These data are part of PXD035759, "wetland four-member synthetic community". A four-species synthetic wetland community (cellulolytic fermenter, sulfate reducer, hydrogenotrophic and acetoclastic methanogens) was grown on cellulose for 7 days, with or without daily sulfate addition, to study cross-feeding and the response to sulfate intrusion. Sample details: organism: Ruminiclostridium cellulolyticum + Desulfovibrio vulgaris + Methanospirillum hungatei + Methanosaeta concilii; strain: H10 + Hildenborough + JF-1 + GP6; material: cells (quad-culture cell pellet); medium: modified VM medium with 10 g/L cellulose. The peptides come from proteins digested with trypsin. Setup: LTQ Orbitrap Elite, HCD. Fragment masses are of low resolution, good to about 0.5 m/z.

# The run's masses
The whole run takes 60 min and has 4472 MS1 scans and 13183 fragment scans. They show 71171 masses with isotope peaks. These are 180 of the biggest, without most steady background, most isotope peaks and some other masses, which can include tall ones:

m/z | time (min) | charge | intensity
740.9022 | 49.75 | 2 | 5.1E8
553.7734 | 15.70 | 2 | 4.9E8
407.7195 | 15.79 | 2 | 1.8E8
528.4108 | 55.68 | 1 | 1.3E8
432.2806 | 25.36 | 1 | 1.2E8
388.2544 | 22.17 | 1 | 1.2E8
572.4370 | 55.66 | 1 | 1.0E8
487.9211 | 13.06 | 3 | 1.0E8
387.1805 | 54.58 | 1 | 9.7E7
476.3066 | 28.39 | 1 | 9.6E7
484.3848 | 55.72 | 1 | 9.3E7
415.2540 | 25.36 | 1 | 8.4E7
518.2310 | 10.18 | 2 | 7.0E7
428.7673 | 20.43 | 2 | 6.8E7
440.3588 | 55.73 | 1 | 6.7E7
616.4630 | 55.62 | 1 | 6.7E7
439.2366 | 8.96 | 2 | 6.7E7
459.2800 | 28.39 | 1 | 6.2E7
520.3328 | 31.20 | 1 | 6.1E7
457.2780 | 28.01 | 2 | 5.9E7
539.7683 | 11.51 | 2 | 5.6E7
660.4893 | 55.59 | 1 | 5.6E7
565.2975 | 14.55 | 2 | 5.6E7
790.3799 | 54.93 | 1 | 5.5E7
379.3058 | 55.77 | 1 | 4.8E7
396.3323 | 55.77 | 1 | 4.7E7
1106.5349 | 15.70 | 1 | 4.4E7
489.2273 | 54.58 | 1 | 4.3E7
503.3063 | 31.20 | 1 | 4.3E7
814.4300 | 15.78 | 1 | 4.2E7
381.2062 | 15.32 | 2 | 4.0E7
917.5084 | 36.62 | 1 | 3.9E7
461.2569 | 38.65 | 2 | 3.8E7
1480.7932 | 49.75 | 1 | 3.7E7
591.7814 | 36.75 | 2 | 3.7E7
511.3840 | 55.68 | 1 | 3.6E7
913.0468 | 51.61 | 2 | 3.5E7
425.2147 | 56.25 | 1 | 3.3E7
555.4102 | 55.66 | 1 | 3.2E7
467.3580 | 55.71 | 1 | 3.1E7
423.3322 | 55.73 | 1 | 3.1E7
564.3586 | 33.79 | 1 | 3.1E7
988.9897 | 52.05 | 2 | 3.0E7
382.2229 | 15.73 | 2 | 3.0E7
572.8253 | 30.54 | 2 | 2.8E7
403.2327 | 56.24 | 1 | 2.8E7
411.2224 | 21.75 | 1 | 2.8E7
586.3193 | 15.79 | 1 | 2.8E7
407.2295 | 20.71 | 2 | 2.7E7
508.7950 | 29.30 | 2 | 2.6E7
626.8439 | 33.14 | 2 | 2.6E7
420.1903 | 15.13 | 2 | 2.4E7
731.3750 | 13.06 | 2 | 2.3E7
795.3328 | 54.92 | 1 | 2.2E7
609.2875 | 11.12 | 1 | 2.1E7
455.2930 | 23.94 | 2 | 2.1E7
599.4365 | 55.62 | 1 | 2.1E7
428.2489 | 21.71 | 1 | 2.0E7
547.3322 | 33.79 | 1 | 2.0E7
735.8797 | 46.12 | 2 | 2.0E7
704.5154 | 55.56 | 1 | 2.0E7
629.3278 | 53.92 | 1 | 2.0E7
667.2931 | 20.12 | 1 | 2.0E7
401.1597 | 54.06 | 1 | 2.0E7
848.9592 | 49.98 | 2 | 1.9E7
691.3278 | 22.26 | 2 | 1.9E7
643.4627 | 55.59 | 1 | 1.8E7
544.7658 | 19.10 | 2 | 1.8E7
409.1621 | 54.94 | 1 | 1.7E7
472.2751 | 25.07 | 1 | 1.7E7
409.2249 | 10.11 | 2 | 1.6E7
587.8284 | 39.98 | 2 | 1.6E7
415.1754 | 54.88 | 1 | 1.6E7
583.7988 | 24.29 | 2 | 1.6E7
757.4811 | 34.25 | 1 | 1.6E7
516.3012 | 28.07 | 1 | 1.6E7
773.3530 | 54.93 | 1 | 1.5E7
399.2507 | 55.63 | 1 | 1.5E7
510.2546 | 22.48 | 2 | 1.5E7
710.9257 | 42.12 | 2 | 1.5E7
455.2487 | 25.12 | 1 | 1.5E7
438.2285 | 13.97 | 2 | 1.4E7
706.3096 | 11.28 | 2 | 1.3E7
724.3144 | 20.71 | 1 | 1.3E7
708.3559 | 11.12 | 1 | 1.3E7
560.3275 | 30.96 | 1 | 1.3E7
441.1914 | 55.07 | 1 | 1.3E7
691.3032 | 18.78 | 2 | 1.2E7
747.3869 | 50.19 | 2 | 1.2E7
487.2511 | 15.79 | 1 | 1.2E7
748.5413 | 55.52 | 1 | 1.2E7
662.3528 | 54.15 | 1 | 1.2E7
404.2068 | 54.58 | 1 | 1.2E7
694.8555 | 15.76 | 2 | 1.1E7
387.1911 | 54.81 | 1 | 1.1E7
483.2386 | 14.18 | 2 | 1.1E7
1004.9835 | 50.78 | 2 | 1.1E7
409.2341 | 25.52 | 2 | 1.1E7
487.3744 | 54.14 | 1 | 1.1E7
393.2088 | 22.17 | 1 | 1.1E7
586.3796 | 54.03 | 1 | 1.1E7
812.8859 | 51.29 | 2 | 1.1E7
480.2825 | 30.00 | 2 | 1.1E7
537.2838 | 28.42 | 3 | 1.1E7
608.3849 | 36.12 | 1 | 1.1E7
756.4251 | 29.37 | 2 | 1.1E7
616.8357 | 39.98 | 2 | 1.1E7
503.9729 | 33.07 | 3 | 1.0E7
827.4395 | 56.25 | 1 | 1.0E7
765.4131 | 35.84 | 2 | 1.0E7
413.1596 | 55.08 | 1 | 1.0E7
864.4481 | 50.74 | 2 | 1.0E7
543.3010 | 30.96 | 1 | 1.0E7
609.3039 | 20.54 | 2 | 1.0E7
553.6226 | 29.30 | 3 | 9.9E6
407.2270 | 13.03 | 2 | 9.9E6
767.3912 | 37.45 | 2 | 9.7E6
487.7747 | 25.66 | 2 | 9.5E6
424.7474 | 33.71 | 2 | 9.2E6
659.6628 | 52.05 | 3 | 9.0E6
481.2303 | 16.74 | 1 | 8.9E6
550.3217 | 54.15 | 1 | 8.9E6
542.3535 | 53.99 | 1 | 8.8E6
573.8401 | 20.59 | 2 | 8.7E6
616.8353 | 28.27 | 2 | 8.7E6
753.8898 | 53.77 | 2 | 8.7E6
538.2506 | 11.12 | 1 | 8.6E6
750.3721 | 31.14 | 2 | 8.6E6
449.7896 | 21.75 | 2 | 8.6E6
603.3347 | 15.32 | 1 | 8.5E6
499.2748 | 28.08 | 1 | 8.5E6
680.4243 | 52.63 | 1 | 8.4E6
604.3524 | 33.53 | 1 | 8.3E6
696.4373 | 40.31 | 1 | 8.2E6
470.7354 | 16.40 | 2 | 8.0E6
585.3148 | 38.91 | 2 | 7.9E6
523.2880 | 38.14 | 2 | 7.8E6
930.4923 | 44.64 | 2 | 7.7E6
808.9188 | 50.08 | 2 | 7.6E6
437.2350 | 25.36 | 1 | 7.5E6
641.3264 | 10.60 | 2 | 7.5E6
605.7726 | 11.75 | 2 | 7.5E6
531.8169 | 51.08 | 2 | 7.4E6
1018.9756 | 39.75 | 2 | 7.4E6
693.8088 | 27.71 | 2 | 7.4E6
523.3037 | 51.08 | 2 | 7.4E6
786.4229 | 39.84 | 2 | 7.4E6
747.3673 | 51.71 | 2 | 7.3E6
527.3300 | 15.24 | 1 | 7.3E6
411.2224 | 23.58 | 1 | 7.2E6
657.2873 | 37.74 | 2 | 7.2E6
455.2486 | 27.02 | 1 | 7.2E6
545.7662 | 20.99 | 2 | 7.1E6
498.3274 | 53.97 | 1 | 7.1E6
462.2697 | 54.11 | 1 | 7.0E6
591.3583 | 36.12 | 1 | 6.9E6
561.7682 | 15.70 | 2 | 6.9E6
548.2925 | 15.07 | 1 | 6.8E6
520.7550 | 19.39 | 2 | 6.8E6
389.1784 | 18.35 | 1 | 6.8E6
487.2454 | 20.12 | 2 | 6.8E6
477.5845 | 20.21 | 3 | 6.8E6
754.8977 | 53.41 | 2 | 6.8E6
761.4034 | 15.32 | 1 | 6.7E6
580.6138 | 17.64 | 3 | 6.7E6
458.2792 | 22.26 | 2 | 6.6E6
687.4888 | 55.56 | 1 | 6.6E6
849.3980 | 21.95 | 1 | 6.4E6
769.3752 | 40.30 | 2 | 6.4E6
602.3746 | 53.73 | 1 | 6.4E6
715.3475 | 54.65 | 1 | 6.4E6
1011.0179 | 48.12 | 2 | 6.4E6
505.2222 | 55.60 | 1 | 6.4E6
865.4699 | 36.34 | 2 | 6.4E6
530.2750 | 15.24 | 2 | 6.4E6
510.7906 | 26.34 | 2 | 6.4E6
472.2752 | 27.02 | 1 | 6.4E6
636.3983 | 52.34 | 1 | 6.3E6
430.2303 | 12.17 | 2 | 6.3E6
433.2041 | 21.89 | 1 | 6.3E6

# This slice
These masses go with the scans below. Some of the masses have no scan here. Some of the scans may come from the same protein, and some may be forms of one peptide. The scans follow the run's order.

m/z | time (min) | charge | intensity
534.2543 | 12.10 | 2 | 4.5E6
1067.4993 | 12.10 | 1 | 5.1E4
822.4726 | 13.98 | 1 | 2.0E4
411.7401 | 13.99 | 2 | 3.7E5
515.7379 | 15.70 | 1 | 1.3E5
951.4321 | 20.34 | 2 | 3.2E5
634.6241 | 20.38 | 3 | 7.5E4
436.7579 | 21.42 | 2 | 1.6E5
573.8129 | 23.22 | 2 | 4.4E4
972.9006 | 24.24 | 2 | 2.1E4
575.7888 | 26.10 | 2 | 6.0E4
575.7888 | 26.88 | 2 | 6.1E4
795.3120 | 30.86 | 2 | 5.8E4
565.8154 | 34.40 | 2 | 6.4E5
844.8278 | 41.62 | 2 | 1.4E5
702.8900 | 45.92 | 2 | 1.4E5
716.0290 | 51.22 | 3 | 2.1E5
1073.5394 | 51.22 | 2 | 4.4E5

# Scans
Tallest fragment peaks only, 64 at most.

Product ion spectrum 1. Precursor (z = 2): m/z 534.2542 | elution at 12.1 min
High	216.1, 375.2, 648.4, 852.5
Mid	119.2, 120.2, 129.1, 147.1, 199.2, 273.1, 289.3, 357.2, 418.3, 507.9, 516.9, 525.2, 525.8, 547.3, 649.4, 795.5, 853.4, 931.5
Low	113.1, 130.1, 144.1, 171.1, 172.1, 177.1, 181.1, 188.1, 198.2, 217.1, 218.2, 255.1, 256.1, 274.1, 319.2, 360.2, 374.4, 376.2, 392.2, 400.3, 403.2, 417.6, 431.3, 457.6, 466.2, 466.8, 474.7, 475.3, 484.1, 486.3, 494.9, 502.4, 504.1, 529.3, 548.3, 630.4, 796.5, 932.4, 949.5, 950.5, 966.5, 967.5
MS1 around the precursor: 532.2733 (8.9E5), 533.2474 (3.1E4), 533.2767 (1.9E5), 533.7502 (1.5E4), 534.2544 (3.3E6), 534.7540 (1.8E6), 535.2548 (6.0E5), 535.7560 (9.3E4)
Sequence: TNGFTEEAAK - 0.99
Peak assignments: 120.2 -> Imm-F, 129.1 -> y_1-H2O, 147.1 -> y_1, 188.1 -> a_2, 198.2 -> b_2-H2O, 199.2 -> b_2-NH3, 216.1 -> b_2, 218.2 -> y_2, 255.1 -> b_3-H2O, 273.1 -> b_3, 289.3 -> y_3, 392.2 -> a_4, 400.3 -> y_4-H2O, 403.2 -> b_4-NH3, 418.3 -> y_4, 525.2 -> precursor-H2O²⁺, 529.3 -> y_5-H2O, 547.3 -> y_5, 548.3 -> y_5 13C, 630.4 -> y_6-H2O, 648.4 -> y_6, 649.4 -> y_6 13C, 795.5 -> y_7, 796.5 -> y_7 13C, 852.5 -> y_8, 853.4 -> y_8 13C, 949.5 -> y_9-NH3, 950.5 -> y_9-NH3 13C, 966.5 -> y_9, 967.5 -> y_9 13C

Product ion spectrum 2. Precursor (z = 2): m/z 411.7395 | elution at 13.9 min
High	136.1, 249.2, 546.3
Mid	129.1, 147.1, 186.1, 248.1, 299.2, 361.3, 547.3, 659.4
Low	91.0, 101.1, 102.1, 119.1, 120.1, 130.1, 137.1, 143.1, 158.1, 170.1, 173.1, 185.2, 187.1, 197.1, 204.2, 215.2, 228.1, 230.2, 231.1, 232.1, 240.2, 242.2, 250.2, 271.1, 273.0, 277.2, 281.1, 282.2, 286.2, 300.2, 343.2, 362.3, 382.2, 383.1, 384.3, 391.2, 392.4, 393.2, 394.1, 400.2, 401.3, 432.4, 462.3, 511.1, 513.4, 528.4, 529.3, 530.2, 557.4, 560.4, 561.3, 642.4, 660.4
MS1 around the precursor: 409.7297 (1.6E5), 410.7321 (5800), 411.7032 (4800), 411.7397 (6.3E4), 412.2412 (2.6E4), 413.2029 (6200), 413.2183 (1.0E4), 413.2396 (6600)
Sequence: YINAITK - 0.99
Peak assignments: 129.1 -> y_1-H2O, 147.1 -> y_1, 230.2 -> y_2-H2O, 248.1 -> y_2, 249.2 -> a_2, 277.2 -> b_2, 361.3 -> y_3, 362.3 -> y_3 13C, 391.2 -> b_3, 432.4 -> y_4, 528.4 -> y_5-H2O, 529.3 -> y_5-NH3, 530.2 -> y_5-NH3 13C, 546.3 -> y_5, 547.3 -> y_5 13C, 557.4 -> b_5-H2O, 659.4 -> y_6, 660.4 -> y_6 13C

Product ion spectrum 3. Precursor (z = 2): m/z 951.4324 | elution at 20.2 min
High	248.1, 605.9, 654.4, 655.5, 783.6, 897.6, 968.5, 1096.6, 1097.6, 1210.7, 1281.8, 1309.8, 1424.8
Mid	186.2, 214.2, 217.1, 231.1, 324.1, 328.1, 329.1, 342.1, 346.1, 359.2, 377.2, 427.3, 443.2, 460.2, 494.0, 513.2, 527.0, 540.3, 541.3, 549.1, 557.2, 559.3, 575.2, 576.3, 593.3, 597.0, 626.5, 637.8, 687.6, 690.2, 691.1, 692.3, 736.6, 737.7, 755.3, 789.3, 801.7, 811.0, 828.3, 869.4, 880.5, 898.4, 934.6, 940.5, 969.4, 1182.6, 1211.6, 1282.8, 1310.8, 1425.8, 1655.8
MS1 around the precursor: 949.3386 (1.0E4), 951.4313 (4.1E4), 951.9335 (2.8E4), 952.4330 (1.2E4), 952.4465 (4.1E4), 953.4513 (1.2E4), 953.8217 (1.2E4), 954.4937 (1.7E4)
Sequence: NGRVNIENAQNVDTEND - 0.99
Peak assignments: 248.1 -> y_2, 328.1 -> b_3, 359.2 -> y_3-H2O, 377.2 -> y_3, 427.3 -> b_4, 460.2 -> y_4-H2O, 541.3 -> b_5, 575.2 -> y_5-H2O, 576.3 -> y_5-NH3, 593.3 -> y_5, 605.9 -> b_11²⁺, 626.5 -> a_6, 654.4 -> b_6, 692.3 -> y_6, 783.6 -> b_7, 789.3 -> y_7-NH3, 880.5 -> b_8-NH3, 897.6 -> b_8, 898.4 -> b_8 13C, 968.5 -> b_9, 969.4 -> b_9 13C, 1096.6 -> b_10, 1097.6 -> b_10 13C, 1182.6 -> a_11, 1210.7 -> b_11, 1211.6 -> b_11 13C, 1309.8 -> b_12, 1310.8 -> b_12 13C, 1424.8 -> b_13, 1425.8 -> b_13 13C

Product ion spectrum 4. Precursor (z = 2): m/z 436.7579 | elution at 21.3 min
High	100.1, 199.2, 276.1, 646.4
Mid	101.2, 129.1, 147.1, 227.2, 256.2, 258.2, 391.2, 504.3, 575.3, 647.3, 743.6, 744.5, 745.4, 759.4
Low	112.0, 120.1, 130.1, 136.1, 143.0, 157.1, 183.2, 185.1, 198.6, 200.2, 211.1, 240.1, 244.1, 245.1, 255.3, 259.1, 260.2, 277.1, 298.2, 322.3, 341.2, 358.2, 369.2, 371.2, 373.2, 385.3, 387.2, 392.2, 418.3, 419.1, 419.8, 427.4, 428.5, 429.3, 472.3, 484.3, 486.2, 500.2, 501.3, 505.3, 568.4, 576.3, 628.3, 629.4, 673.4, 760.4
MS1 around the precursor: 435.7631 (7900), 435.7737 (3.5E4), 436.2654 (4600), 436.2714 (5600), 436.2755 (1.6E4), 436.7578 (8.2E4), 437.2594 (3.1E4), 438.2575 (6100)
Sequence: LLAALDEK - 0.99
Peak assignments: 129.1 -> y_1-H2O, 147.1 -> y_1, 199.2 -> a_2, 227.2 -> b_2, 258.2 -> y_2-H2O, 276.1 -> y_2, 298.2 -> b_3, 369.2 -> b_4, 373.2 -> y_3-H2O, 391.2 -> y_3, 392.2 -> y_3 13C, 486.2 -> y_4-H2O, 504.3 -> y_4, 505.3 -> y_4 13C, 575.3 -> y_5, 576.3 -> y_5 13C, 628.3 -> y_6-H2O, 646.4 -> y_6, 647.3 -> y_6 13C, 759.4 -> y_7, 760.4 -> y_7 13C

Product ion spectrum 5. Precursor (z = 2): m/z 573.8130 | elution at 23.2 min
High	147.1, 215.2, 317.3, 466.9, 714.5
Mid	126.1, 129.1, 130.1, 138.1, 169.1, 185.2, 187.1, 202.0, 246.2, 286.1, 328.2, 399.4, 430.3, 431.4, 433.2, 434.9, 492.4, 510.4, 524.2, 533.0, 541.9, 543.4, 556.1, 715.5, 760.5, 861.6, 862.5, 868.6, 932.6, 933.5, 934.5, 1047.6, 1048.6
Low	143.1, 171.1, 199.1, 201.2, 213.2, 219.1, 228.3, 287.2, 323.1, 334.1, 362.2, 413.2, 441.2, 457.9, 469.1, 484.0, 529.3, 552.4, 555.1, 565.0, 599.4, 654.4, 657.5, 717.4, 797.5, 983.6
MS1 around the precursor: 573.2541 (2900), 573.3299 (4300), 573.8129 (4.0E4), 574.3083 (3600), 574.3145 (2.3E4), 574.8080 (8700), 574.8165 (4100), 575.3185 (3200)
Sequence: VDAM(+15.99)GNLIAVK - 0.99
Peak assignments: 129.1 -> y_1-H2O, 147.1 -> y_1, 187.1 -> a_2, 215.2 -> b_2, 228.3 -> y_2-H2O, 246.2 -> y_2, 286.1 -> b_3, 317.3 -> y_3, 430.3 -> y_4, 431.4 -> y_8²⁺, 433.2 -> b_4, 466.9 -> y_9²⁺, 524.2 -> y_10²⁺, 543.4 -> y_5, 565.0 -> precursor-H2O²⁺, 657.5 -> y_6, 714.5 -> y_7, 715.5 -> y_7 13C, 717.4 -> b_7, 861.6 -> y_8, 862.5 -> y_8 13C, 932.6 -> y_9, 933.5 -> y_9 13C, 983.6 -> b_10-NH3, 1047.6 -> y_10, 1048.6 -> y_10 13C

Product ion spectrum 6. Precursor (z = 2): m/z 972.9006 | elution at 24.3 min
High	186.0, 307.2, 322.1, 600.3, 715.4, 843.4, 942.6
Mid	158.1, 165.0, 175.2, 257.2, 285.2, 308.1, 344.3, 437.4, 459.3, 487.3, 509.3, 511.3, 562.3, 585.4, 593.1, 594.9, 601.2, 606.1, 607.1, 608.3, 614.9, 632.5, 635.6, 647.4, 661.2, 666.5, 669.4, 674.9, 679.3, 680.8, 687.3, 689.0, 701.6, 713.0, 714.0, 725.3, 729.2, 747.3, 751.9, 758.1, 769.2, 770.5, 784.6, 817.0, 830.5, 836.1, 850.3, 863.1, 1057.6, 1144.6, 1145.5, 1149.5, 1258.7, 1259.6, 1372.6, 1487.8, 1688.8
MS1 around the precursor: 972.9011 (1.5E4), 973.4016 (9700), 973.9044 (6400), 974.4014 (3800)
Sequence: NAASNDNNSDVQDYDFR - 0.99
Peak assignments: 158.1 -> a_2 or y_1-NH3, 175.2 -> y_1, 186.0 -> b_2, 257.2 -> b_3, 322.1 -> y_2, 344.3 -> b_4, 437.4 -> y_3, 600.3 -> y_4, 601.2 -> y_4 13C, 669.4 -> b_7-H2O, 687.3 -> b_7, 715.4 -> y_5, 843.4 -> y_6, 942.6 -> y_7, 1057.6 -> y_8, 1144.6 -> y_9, 1145.5 -> y_9 13C, 1258.7 -> y_10, 1259.6 -> y_10 13C, 1372.6 -> y_11, 1487.8 -> y_12, 1688.8 -> y_14

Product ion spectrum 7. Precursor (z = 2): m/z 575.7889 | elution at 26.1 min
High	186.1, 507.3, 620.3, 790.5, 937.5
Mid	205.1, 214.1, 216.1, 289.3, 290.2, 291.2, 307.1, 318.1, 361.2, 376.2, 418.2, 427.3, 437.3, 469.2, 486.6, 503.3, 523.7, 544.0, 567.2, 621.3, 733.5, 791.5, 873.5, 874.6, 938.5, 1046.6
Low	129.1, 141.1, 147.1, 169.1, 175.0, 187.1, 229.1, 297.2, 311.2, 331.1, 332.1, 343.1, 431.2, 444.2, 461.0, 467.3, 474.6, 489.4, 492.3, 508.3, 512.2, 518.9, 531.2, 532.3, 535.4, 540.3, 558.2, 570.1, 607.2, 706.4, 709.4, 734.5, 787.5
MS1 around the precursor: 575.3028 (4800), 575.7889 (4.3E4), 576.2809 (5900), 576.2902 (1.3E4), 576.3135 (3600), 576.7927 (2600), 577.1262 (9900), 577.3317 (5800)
Sequence: NVM(+15.99)GIIMSGGR - 0.99
Peak assignments: 175.0 -> y_1, 186.1 -> a_2, 214.1 -> b_2, 289.3 -> y_3, 343.1 -> b_3-H2O, 361.2 -> b_3, 376.2 -> y_4, 418.2 -> b_4, 469.2 -> y_9²⁺, 489.4 -> y_5-H2O, 503.3 -> a_5, 507.3 -> y_5, 508.3 -> y_5 13C, 518.9 -> y_10²⁺, 531.2 -> b_5, 620.3 -> y_6, 621.3 -> y_6 13C, 733.5 -> y_7, 734.5 -> y_7 13C, 790.5 -> y_8, 791.5 -> y_8 13C, 937.5 -> y_9, 938.5 -> y_9 13C

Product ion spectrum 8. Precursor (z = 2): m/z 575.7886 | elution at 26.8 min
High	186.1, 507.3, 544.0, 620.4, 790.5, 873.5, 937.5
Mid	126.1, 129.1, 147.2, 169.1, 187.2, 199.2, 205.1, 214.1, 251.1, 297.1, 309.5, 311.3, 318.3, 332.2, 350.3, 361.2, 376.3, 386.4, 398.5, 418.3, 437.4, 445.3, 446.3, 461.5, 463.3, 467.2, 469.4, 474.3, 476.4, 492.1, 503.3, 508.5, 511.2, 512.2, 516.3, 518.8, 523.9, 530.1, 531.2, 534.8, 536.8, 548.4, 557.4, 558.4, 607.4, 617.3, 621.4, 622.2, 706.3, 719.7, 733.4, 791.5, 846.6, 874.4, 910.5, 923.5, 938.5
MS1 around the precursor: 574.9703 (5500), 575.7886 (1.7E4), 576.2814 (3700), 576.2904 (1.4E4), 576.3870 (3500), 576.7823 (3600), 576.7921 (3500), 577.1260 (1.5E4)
Same precursor as scan 7. The peaks in common include scan 7's b_4, y_4, y_5, y_6, y_7, y_8, y_9 and y_9²⁺.
Sequence: NVM(+15.99)GIIMSGGR - 0.99
Peak assignments: 186.1 -> a_2, 214.1 -> b_2, 361.2 -> b_3, 376.3 -> y_4, 418.3 -> b_4, 469.4 -> y_9²⁺, 507.3 -> y_5, 620.4 -> y_6, 621.4 -> y_6 13C, 733.4 -> y_7, 790.5 -> y_8, 791.5 -> y_8 13C, 937.5 -> y_9, 938.5 -> y_9 13C

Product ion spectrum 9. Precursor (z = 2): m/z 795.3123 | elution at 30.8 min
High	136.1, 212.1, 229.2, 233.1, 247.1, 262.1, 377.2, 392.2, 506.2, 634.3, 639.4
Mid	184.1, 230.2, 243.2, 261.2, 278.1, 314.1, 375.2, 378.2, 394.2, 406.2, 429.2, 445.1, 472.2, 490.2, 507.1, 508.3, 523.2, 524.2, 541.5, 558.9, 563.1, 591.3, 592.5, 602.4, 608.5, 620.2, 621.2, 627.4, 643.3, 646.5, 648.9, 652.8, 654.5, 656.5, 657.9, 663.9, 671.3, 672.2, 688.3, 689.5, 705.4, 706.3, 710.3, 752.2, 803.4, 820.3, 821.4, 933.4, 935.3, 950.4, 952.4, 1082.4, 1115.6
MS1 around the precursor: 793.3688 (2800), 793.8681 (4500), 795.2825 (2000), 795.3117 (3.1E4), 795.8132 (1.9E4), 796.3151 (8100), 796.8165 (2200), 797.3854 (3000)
Sequence: NNYNQADFDNM(+15.99)ID - 0.99
Peak assignments: 136.1 -> Imm-Y, 212.1 -> b_2-NH3, 229.2 -> b_2, 247.1 -> y_2, 375.2 -> b_3-NH3, 392.2 -> b_3, 394.2 -> y_3, 490.2 -> y_4-H2O, 506.2 -> b_4, 507.1 -> b_4 13C, 508.3 -> y_4, 634.3 -> b_5, 688.3 -> b_6-NH3, 705.4 -> b_6, 803.4 -> b_7-NH3, 820.3 -> b_7, 950.4 -> b_8-NH3, 1082.4 -> b_9

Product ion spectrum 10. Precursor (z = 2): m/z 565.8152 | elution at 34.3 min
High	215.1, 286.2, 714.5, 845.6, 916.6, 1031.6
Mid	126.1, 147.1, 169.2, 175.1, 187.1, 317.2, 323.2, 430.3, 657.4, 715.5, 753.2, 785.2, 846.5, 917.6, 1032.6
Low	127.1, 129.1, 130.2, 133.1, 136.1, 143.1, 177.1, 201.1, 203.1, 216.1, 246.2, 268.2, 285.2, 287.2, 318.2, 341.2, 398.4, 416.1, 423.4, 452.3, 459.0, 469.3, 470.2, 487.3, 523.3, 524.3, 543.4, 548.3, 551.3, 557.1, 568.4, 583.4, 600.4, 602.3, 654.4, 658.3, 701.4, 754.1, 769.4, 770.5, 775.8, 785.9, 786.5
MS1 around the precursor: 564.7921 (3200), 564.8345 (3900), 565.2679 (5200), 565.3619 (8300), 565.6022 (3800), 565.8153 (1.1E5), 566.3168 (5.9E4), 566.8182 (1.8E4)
Compared with scan 5, this peptide measures about 16.00 Da lighter. The peaks in common include that scan's b_3, y_1, y_2, y_3, y_4, y_5, y_6 and y_7. Moved by the same mass, divided by the ion's charge: that scan's b_7 to 701.4, y_8 to 845.6, y_8²⁺ to 423.4, y_9 to 916.6, y_10 to 1031.6.
Sequence: VDAMGNLIAVK - 0.99
Peak assignments: 129.1 -> y_1-H2O, 147.1 -> y_1, 187.1 -> a_2, 215.1 -> b_2, 246.2 -> y_2, 268.2 -> b_3-H2O, 286.2 -> b_3, 317.2 -> y_3, 423.4 -> y_8²⁺, 430.3 -> y_4, 543.4 -> y_5, 657.4 -> y_6, 658.3 -> y_6 13C, 701.4 -> b_7, 714.5 -> y_7, 715.5 -> y_7 13C, 845.6 -> y_8, 846.5 -> y_8 13C, 916.6 -> y_9, 917.6 -> y_9 13C, 1031.6 -> y_10, 1032.6 -> y_10 13C

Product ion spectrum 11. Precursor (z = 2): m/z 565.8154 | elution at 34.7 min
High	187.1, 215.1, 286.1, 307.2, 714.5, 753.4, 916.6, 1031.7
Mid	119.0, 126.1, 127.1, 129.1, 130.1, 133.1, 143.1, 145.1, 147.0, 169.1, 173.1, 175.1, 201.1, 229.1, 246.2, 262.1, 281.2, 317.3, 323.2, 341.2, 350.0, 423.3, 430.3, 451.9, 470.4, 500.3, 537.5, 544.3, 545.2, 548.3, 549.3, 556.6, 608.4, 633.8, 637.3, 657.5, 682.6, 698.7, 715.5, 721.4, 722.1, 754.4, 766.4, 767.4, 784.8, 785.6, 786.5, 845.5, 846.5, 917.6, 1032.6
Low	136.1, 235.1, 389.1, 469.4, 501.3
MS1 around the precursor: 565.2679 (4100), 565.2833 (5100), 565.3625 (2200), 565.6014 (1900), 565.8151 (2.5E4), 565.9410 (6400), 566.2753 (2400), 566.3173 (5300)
Same precursor as scan 10 and at about the same time. Shared peaks include that scan's y_3, y_4, y_6, y_7, y_8, y_8²⁺, y_9 and y_10.
Sequence: VDAMGNLIAVK - 0.99
Peak assignments: 129.1 -> y_1-H2O, 147.0 -> y_1, 187.1 -> a_2, 215.1 -> b_2, 246.2 -> y_2, 286.1 -> b_3, 317.3 -> y_3, 389.1 -> a_4, 423.3 -> y_8²⁺, 430.3 -> y_4, 657.5 -> y_6, 714.5 -> y_7, 715.5 -> y_7 13C, 845.5 -> y_8, 846.5 -> y_8 13C, 916.6 -> y_9, 917.6 -> y_9 13C, 1031.7 -> y_10, 1032.6 -> y_10 13C

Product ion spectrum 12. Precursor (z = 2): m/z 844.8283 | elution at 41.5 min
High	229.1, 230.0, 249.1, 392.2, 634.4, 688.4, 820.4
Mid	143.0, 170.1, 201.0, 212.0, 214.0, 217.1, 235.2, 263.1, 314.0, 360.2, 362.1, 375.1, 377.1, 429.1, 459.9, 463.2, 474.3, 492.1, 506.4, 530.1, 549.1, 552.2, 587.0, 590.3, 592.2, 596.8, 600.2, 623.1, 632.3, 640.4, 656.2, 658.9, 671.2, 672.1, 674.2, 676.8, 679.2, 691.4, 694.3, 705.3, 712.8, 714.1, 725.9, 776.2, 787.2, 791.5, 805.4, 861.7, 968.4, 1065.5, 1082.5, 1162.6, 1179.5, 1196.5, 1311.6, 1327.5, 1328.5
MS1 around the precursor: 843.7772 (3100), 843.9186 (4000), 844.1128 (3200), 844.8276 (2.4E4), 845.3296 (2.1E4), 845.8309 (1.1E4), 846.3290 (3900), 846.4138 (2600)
Against scan 9, the neutral mass is about 99.03 Da heavier. The peaks in common include scan 9's b_2, b_3, b_4, b_5, b_6, b_7 and b_9.
Sequence: NNYNQADFDNMIDD - 0.99
Peak assignments: 212.0 -> b_2-NH3, 229.1 -> b_2, 249.1 -> y_2, 362.1 -> y_3, 375.1 -> b_3-NH3, 392.2 -> b_3, 506.4 -> b_4, 634.4 -> b_5, 688.4 -> b_6-NH3, 705.3 -> b_6, 820.4 -> b_7, 1082.5 -> b_9, 1179.5 -> b_10-NH3, 1196.5 -> b_10, 1327.5 -> b_11, 1328.5 -> b_11 13C

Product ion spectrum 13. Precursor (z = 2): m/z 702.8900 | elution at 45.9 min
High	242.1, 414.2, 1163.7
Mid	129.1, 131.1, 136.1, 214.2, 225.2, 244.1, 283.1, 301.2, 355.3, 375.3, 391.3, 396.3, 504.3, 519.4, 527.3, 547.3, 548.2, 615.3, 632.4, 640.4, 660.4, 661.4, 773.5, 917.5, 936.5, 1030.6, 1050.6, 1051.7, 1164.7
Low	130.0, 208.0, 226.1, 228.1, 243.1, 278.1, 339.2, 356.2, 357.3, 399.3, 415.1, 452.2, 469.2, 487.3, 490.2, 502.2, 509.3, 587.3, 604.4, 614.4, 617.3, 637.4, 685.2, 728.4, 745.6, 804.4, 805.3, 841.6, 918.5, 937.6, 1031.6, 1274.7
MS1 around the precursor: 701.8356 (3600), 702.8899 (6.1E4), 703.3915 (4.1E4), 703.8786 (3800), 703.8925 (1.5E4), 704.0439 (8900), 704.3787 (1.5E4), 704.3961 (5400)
Sequence: IQLNYIIGDKID - 0.99
Peak assignments: 136.1 -> Imm-Y, 214.2 -> a_2, 225.2 -> b_2-NH3, 242.1 -> b_2, 355.3 -> b_3, 375.3 -> y_3, 452.2 -> b_4-NH3, 469.2 -> b_4, 490.2 -> y_4, 547.3 -> y_5, 548.2 -> y_5 13C, 604.4 -> a_5, 614.4 -> b_5-H2O, 615.3 -> b_5-NH3, 632.4 -> b_5, 637.4 -> y_11-H2O²⁺, 660.4 -> y_6, 661.4 -> y_6 13C, 728.4 -> b_6-NH3, 745.6 -> b_6, 773.5 -> y_7, 841.6 -> b_7-NH3, 936.5 -> y_8, 937.6 -> y_8 13C, 1030.6 -> b_9, 1031.6 -> b_9 13C, 1050.6 -> y_9, 1051.7 -> y_9 13C, 1163.7 -> y_10, 1164.7 -> y_10 13C, 1274.7 -> y_11-NH3

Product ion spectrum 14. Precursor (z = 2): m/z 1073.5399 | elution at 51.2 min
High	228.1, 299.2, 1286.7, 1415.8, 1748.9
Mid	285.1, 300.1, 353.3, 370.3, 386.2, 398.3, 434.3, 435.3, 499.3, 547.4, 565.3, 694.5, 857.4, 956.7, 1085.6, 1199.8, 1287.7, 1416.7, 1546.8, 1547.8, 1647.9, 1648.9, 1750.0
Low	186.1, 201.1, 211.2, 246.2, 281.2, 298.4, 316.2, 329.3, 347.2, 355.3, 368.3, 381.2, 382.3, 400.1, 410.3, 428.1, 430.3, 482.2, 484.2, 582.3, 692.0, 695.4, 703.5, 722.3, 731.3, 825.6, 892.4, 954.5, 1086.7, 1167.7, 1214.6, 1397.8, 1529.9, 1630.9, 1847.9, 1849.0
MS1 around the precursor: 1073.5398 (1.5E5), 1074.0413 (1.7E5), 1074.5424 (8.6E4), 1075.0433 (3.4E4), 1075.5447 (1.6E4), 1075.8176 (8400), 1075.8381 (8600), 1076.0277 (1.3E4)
Sequence: LNAVTTMESNEVYFISTVK - 0.99
Peak assignments: 211.2 -> b_2-NH3, 228.1 -> b_2, 246.2 -> y_2, 281.2 -> b_3-H2O, 299.2 -> b_3, 329.3 -> y_3-H2O, 347.2 -> y_3, 370.3 -> a_4, 381.2 -> b_4-NH3, 398.3 -> b_4, 434.3 -> y_4, 435.3 -> y_4 13C, 482.2 -> b_5-NH3, 499.3 -> b_5, 547.4 -> y_5, 582.3 -> b_6-H2O, 694.5 -> y_6, 695.4 -> y_6 13C, 703.5 -> a_7, 731.3 -> b_7, 857.4 -> y_7, 956.7 -> y_8, 1085.6 -> y_9, 1086.7 -> y_9 13C, 1199.8 -> y_10, 1286.7 -> y_11, 1287.7 -> y_11 13C, 1397.8 -> y_12-H2O, 1415.8 -> y_12, 1416.7 -> y_12 13C, 1546.8 -> y_13, 1547.8 -> y_13 13C, 1630.9 -> y_14-NH3, 1647.9 -> y_14, 1648.9 -> y_14 13C, 1748.9 -> y_15, 1750.0 -> y_15 13C, 1847.9 -> y_16, 1849.0 -> y_16 13C

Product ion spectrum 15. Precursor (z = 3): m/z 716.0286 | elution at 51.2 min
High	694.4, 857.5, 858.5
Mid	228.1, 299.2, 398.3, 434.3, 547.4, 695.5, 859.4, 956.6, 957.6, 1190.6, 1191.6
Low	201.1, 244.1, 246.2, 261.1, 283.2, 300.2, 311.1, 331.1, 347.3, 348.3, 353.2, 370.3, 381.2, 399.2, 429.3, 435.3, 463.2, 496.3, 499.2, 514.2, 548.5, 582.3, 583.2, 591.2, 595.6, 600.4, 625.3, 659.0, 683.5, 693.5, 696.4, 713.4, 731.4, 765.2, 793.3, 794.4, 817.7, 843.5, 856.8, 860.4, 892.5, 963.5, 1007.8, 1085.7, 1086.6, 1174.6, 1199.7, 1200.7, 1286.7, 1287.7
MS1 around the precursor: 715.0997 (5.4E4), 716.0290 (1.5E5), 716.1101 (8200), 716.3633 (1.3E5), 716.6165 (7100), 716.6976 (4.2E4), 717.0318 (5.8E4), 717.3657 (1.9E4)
Same neutral mass as scan 14, at another charge and at about the same time. Shared peaks include scan 14's y_4, y_5, y_6, y_7, y_8, y_9, y_10 and y_11.
Sequence: LNAVTTMESNEVYFISTVK - 0.99
Peak assignments: 228.1 -> b_2, 246.2 -> y_2, 299.2 -> b_3, 347.3 -> y_3, 370.3 -> a_4, 398.3 -> b_4, 429.3 -> y_7²⁺, 434.3 -> y_4, 435.3 -> y_4 13C, 499.2 -> b_5, 547.4 -> y_5, 548.5 -> y_5 13C, 582.3 -> b_6-H2O, 694.4 -> y_6, 695.5 -> y_6 13C, 713.4 -> b_7-H2O, 731.4 -> b_7, 843.5 -> b_8-NH3, 857.5 -> y_7, 858.5 -> y_7 13C, 956.6 -> y_8, 957.6 -> y_8 13C, 1085.7 -> y_9, 1086.6 -> y_9 13C, 1190.6 -> b_11, 1191.6 -> b_11 13C, 1199.7 -> y_10, 1286.7 -> y_11

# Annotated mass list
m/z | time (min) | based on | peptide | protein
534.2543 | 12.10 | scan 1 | TNGFTEEAAK | Uncharacterized protein (B8I561)
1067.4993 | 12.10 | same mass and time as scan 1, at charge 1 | TNGFTEEAAK | Uncharacterized protein (B8I561)
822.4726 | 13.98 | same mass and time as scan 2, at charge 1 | YINAITK | Uncharacterized protein (B8I561)
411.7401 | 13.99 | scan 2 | YINAITK | Uncharacterized protein (B8I561)
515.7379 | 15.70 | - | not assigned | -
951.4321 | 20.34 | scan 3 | NGRVNIENAQNVDTEND | Uncharacterized protein (B8I561)
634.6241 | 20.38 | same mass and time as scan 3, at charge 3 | NGRVNIENAQNVDTEND | Uncharacterized protein (B8I561)
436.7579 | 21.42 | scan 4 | LLAALDEK | Uncharacterized protein (B8I561)
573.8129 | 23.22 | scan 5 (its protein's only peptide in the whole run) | VDAM(+15.99)GNLIAVK | Peptidase M42 family protein (B8I2W8) (rests on one peptide)
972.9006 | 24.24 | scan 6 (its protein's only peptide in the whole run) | NAASNDNNSDVQDYDFR | Drug resistance transporter, EmrB/QacA subfamily (B8I645) (rests on one peptide)
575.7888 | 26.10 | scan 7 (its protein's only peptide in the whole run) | NVM(+15.99)GIIMSGGR | Glucose-1-phosphate adenylyltransferase, GlgD subunit (B8I1Q3) (rests on one peptide)
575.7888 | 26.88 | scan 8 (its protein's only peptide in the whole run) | NVM(+15.99)GIIMSGGR | Glucose-1-phosphate adenylyltransferase, GlgD subunit (B8I1Q3) (rests on one peptide)
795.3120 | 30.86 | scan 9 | NNYNQADFDNM(+15.99)ID | Uncharacterized protein (B8I561)
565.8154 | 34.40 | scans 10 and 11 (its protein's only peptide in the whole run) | VDAMGNLIAVK | Peptidase M42 family protein (B8I2W8) (rests on one peptide)
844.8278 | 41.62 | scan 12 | NNYNQADFDNMIDD | Uncharacterized protein (B8I561)
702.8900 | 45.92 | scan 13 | IQLNYIIGDKID | Uncharacterized protein (B8I561)
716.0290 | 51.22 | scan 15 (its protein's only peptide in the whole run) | LNAVTTMESNEVYFISTVK | Bacterial Pleckstrin homology domain-containing protein (B8I5W1) (rests on one peptide)
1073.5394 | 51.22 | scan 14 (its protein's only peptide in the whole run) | LNAVTTMESNEVYFISTVK | Bacterial Pleckstrin homology domain-containing protein (B8I5W1) (rests on one peptide)

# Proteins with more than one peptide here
- Scans 1, 2, 3, 4, 9, 12 and 13: 7 peptides of Uncharacterized protein (Ccel_0254, B8I561). These scans cover residues 27-34, 49-58, 72-85, 263-274 and 291-314 of its 400 residues.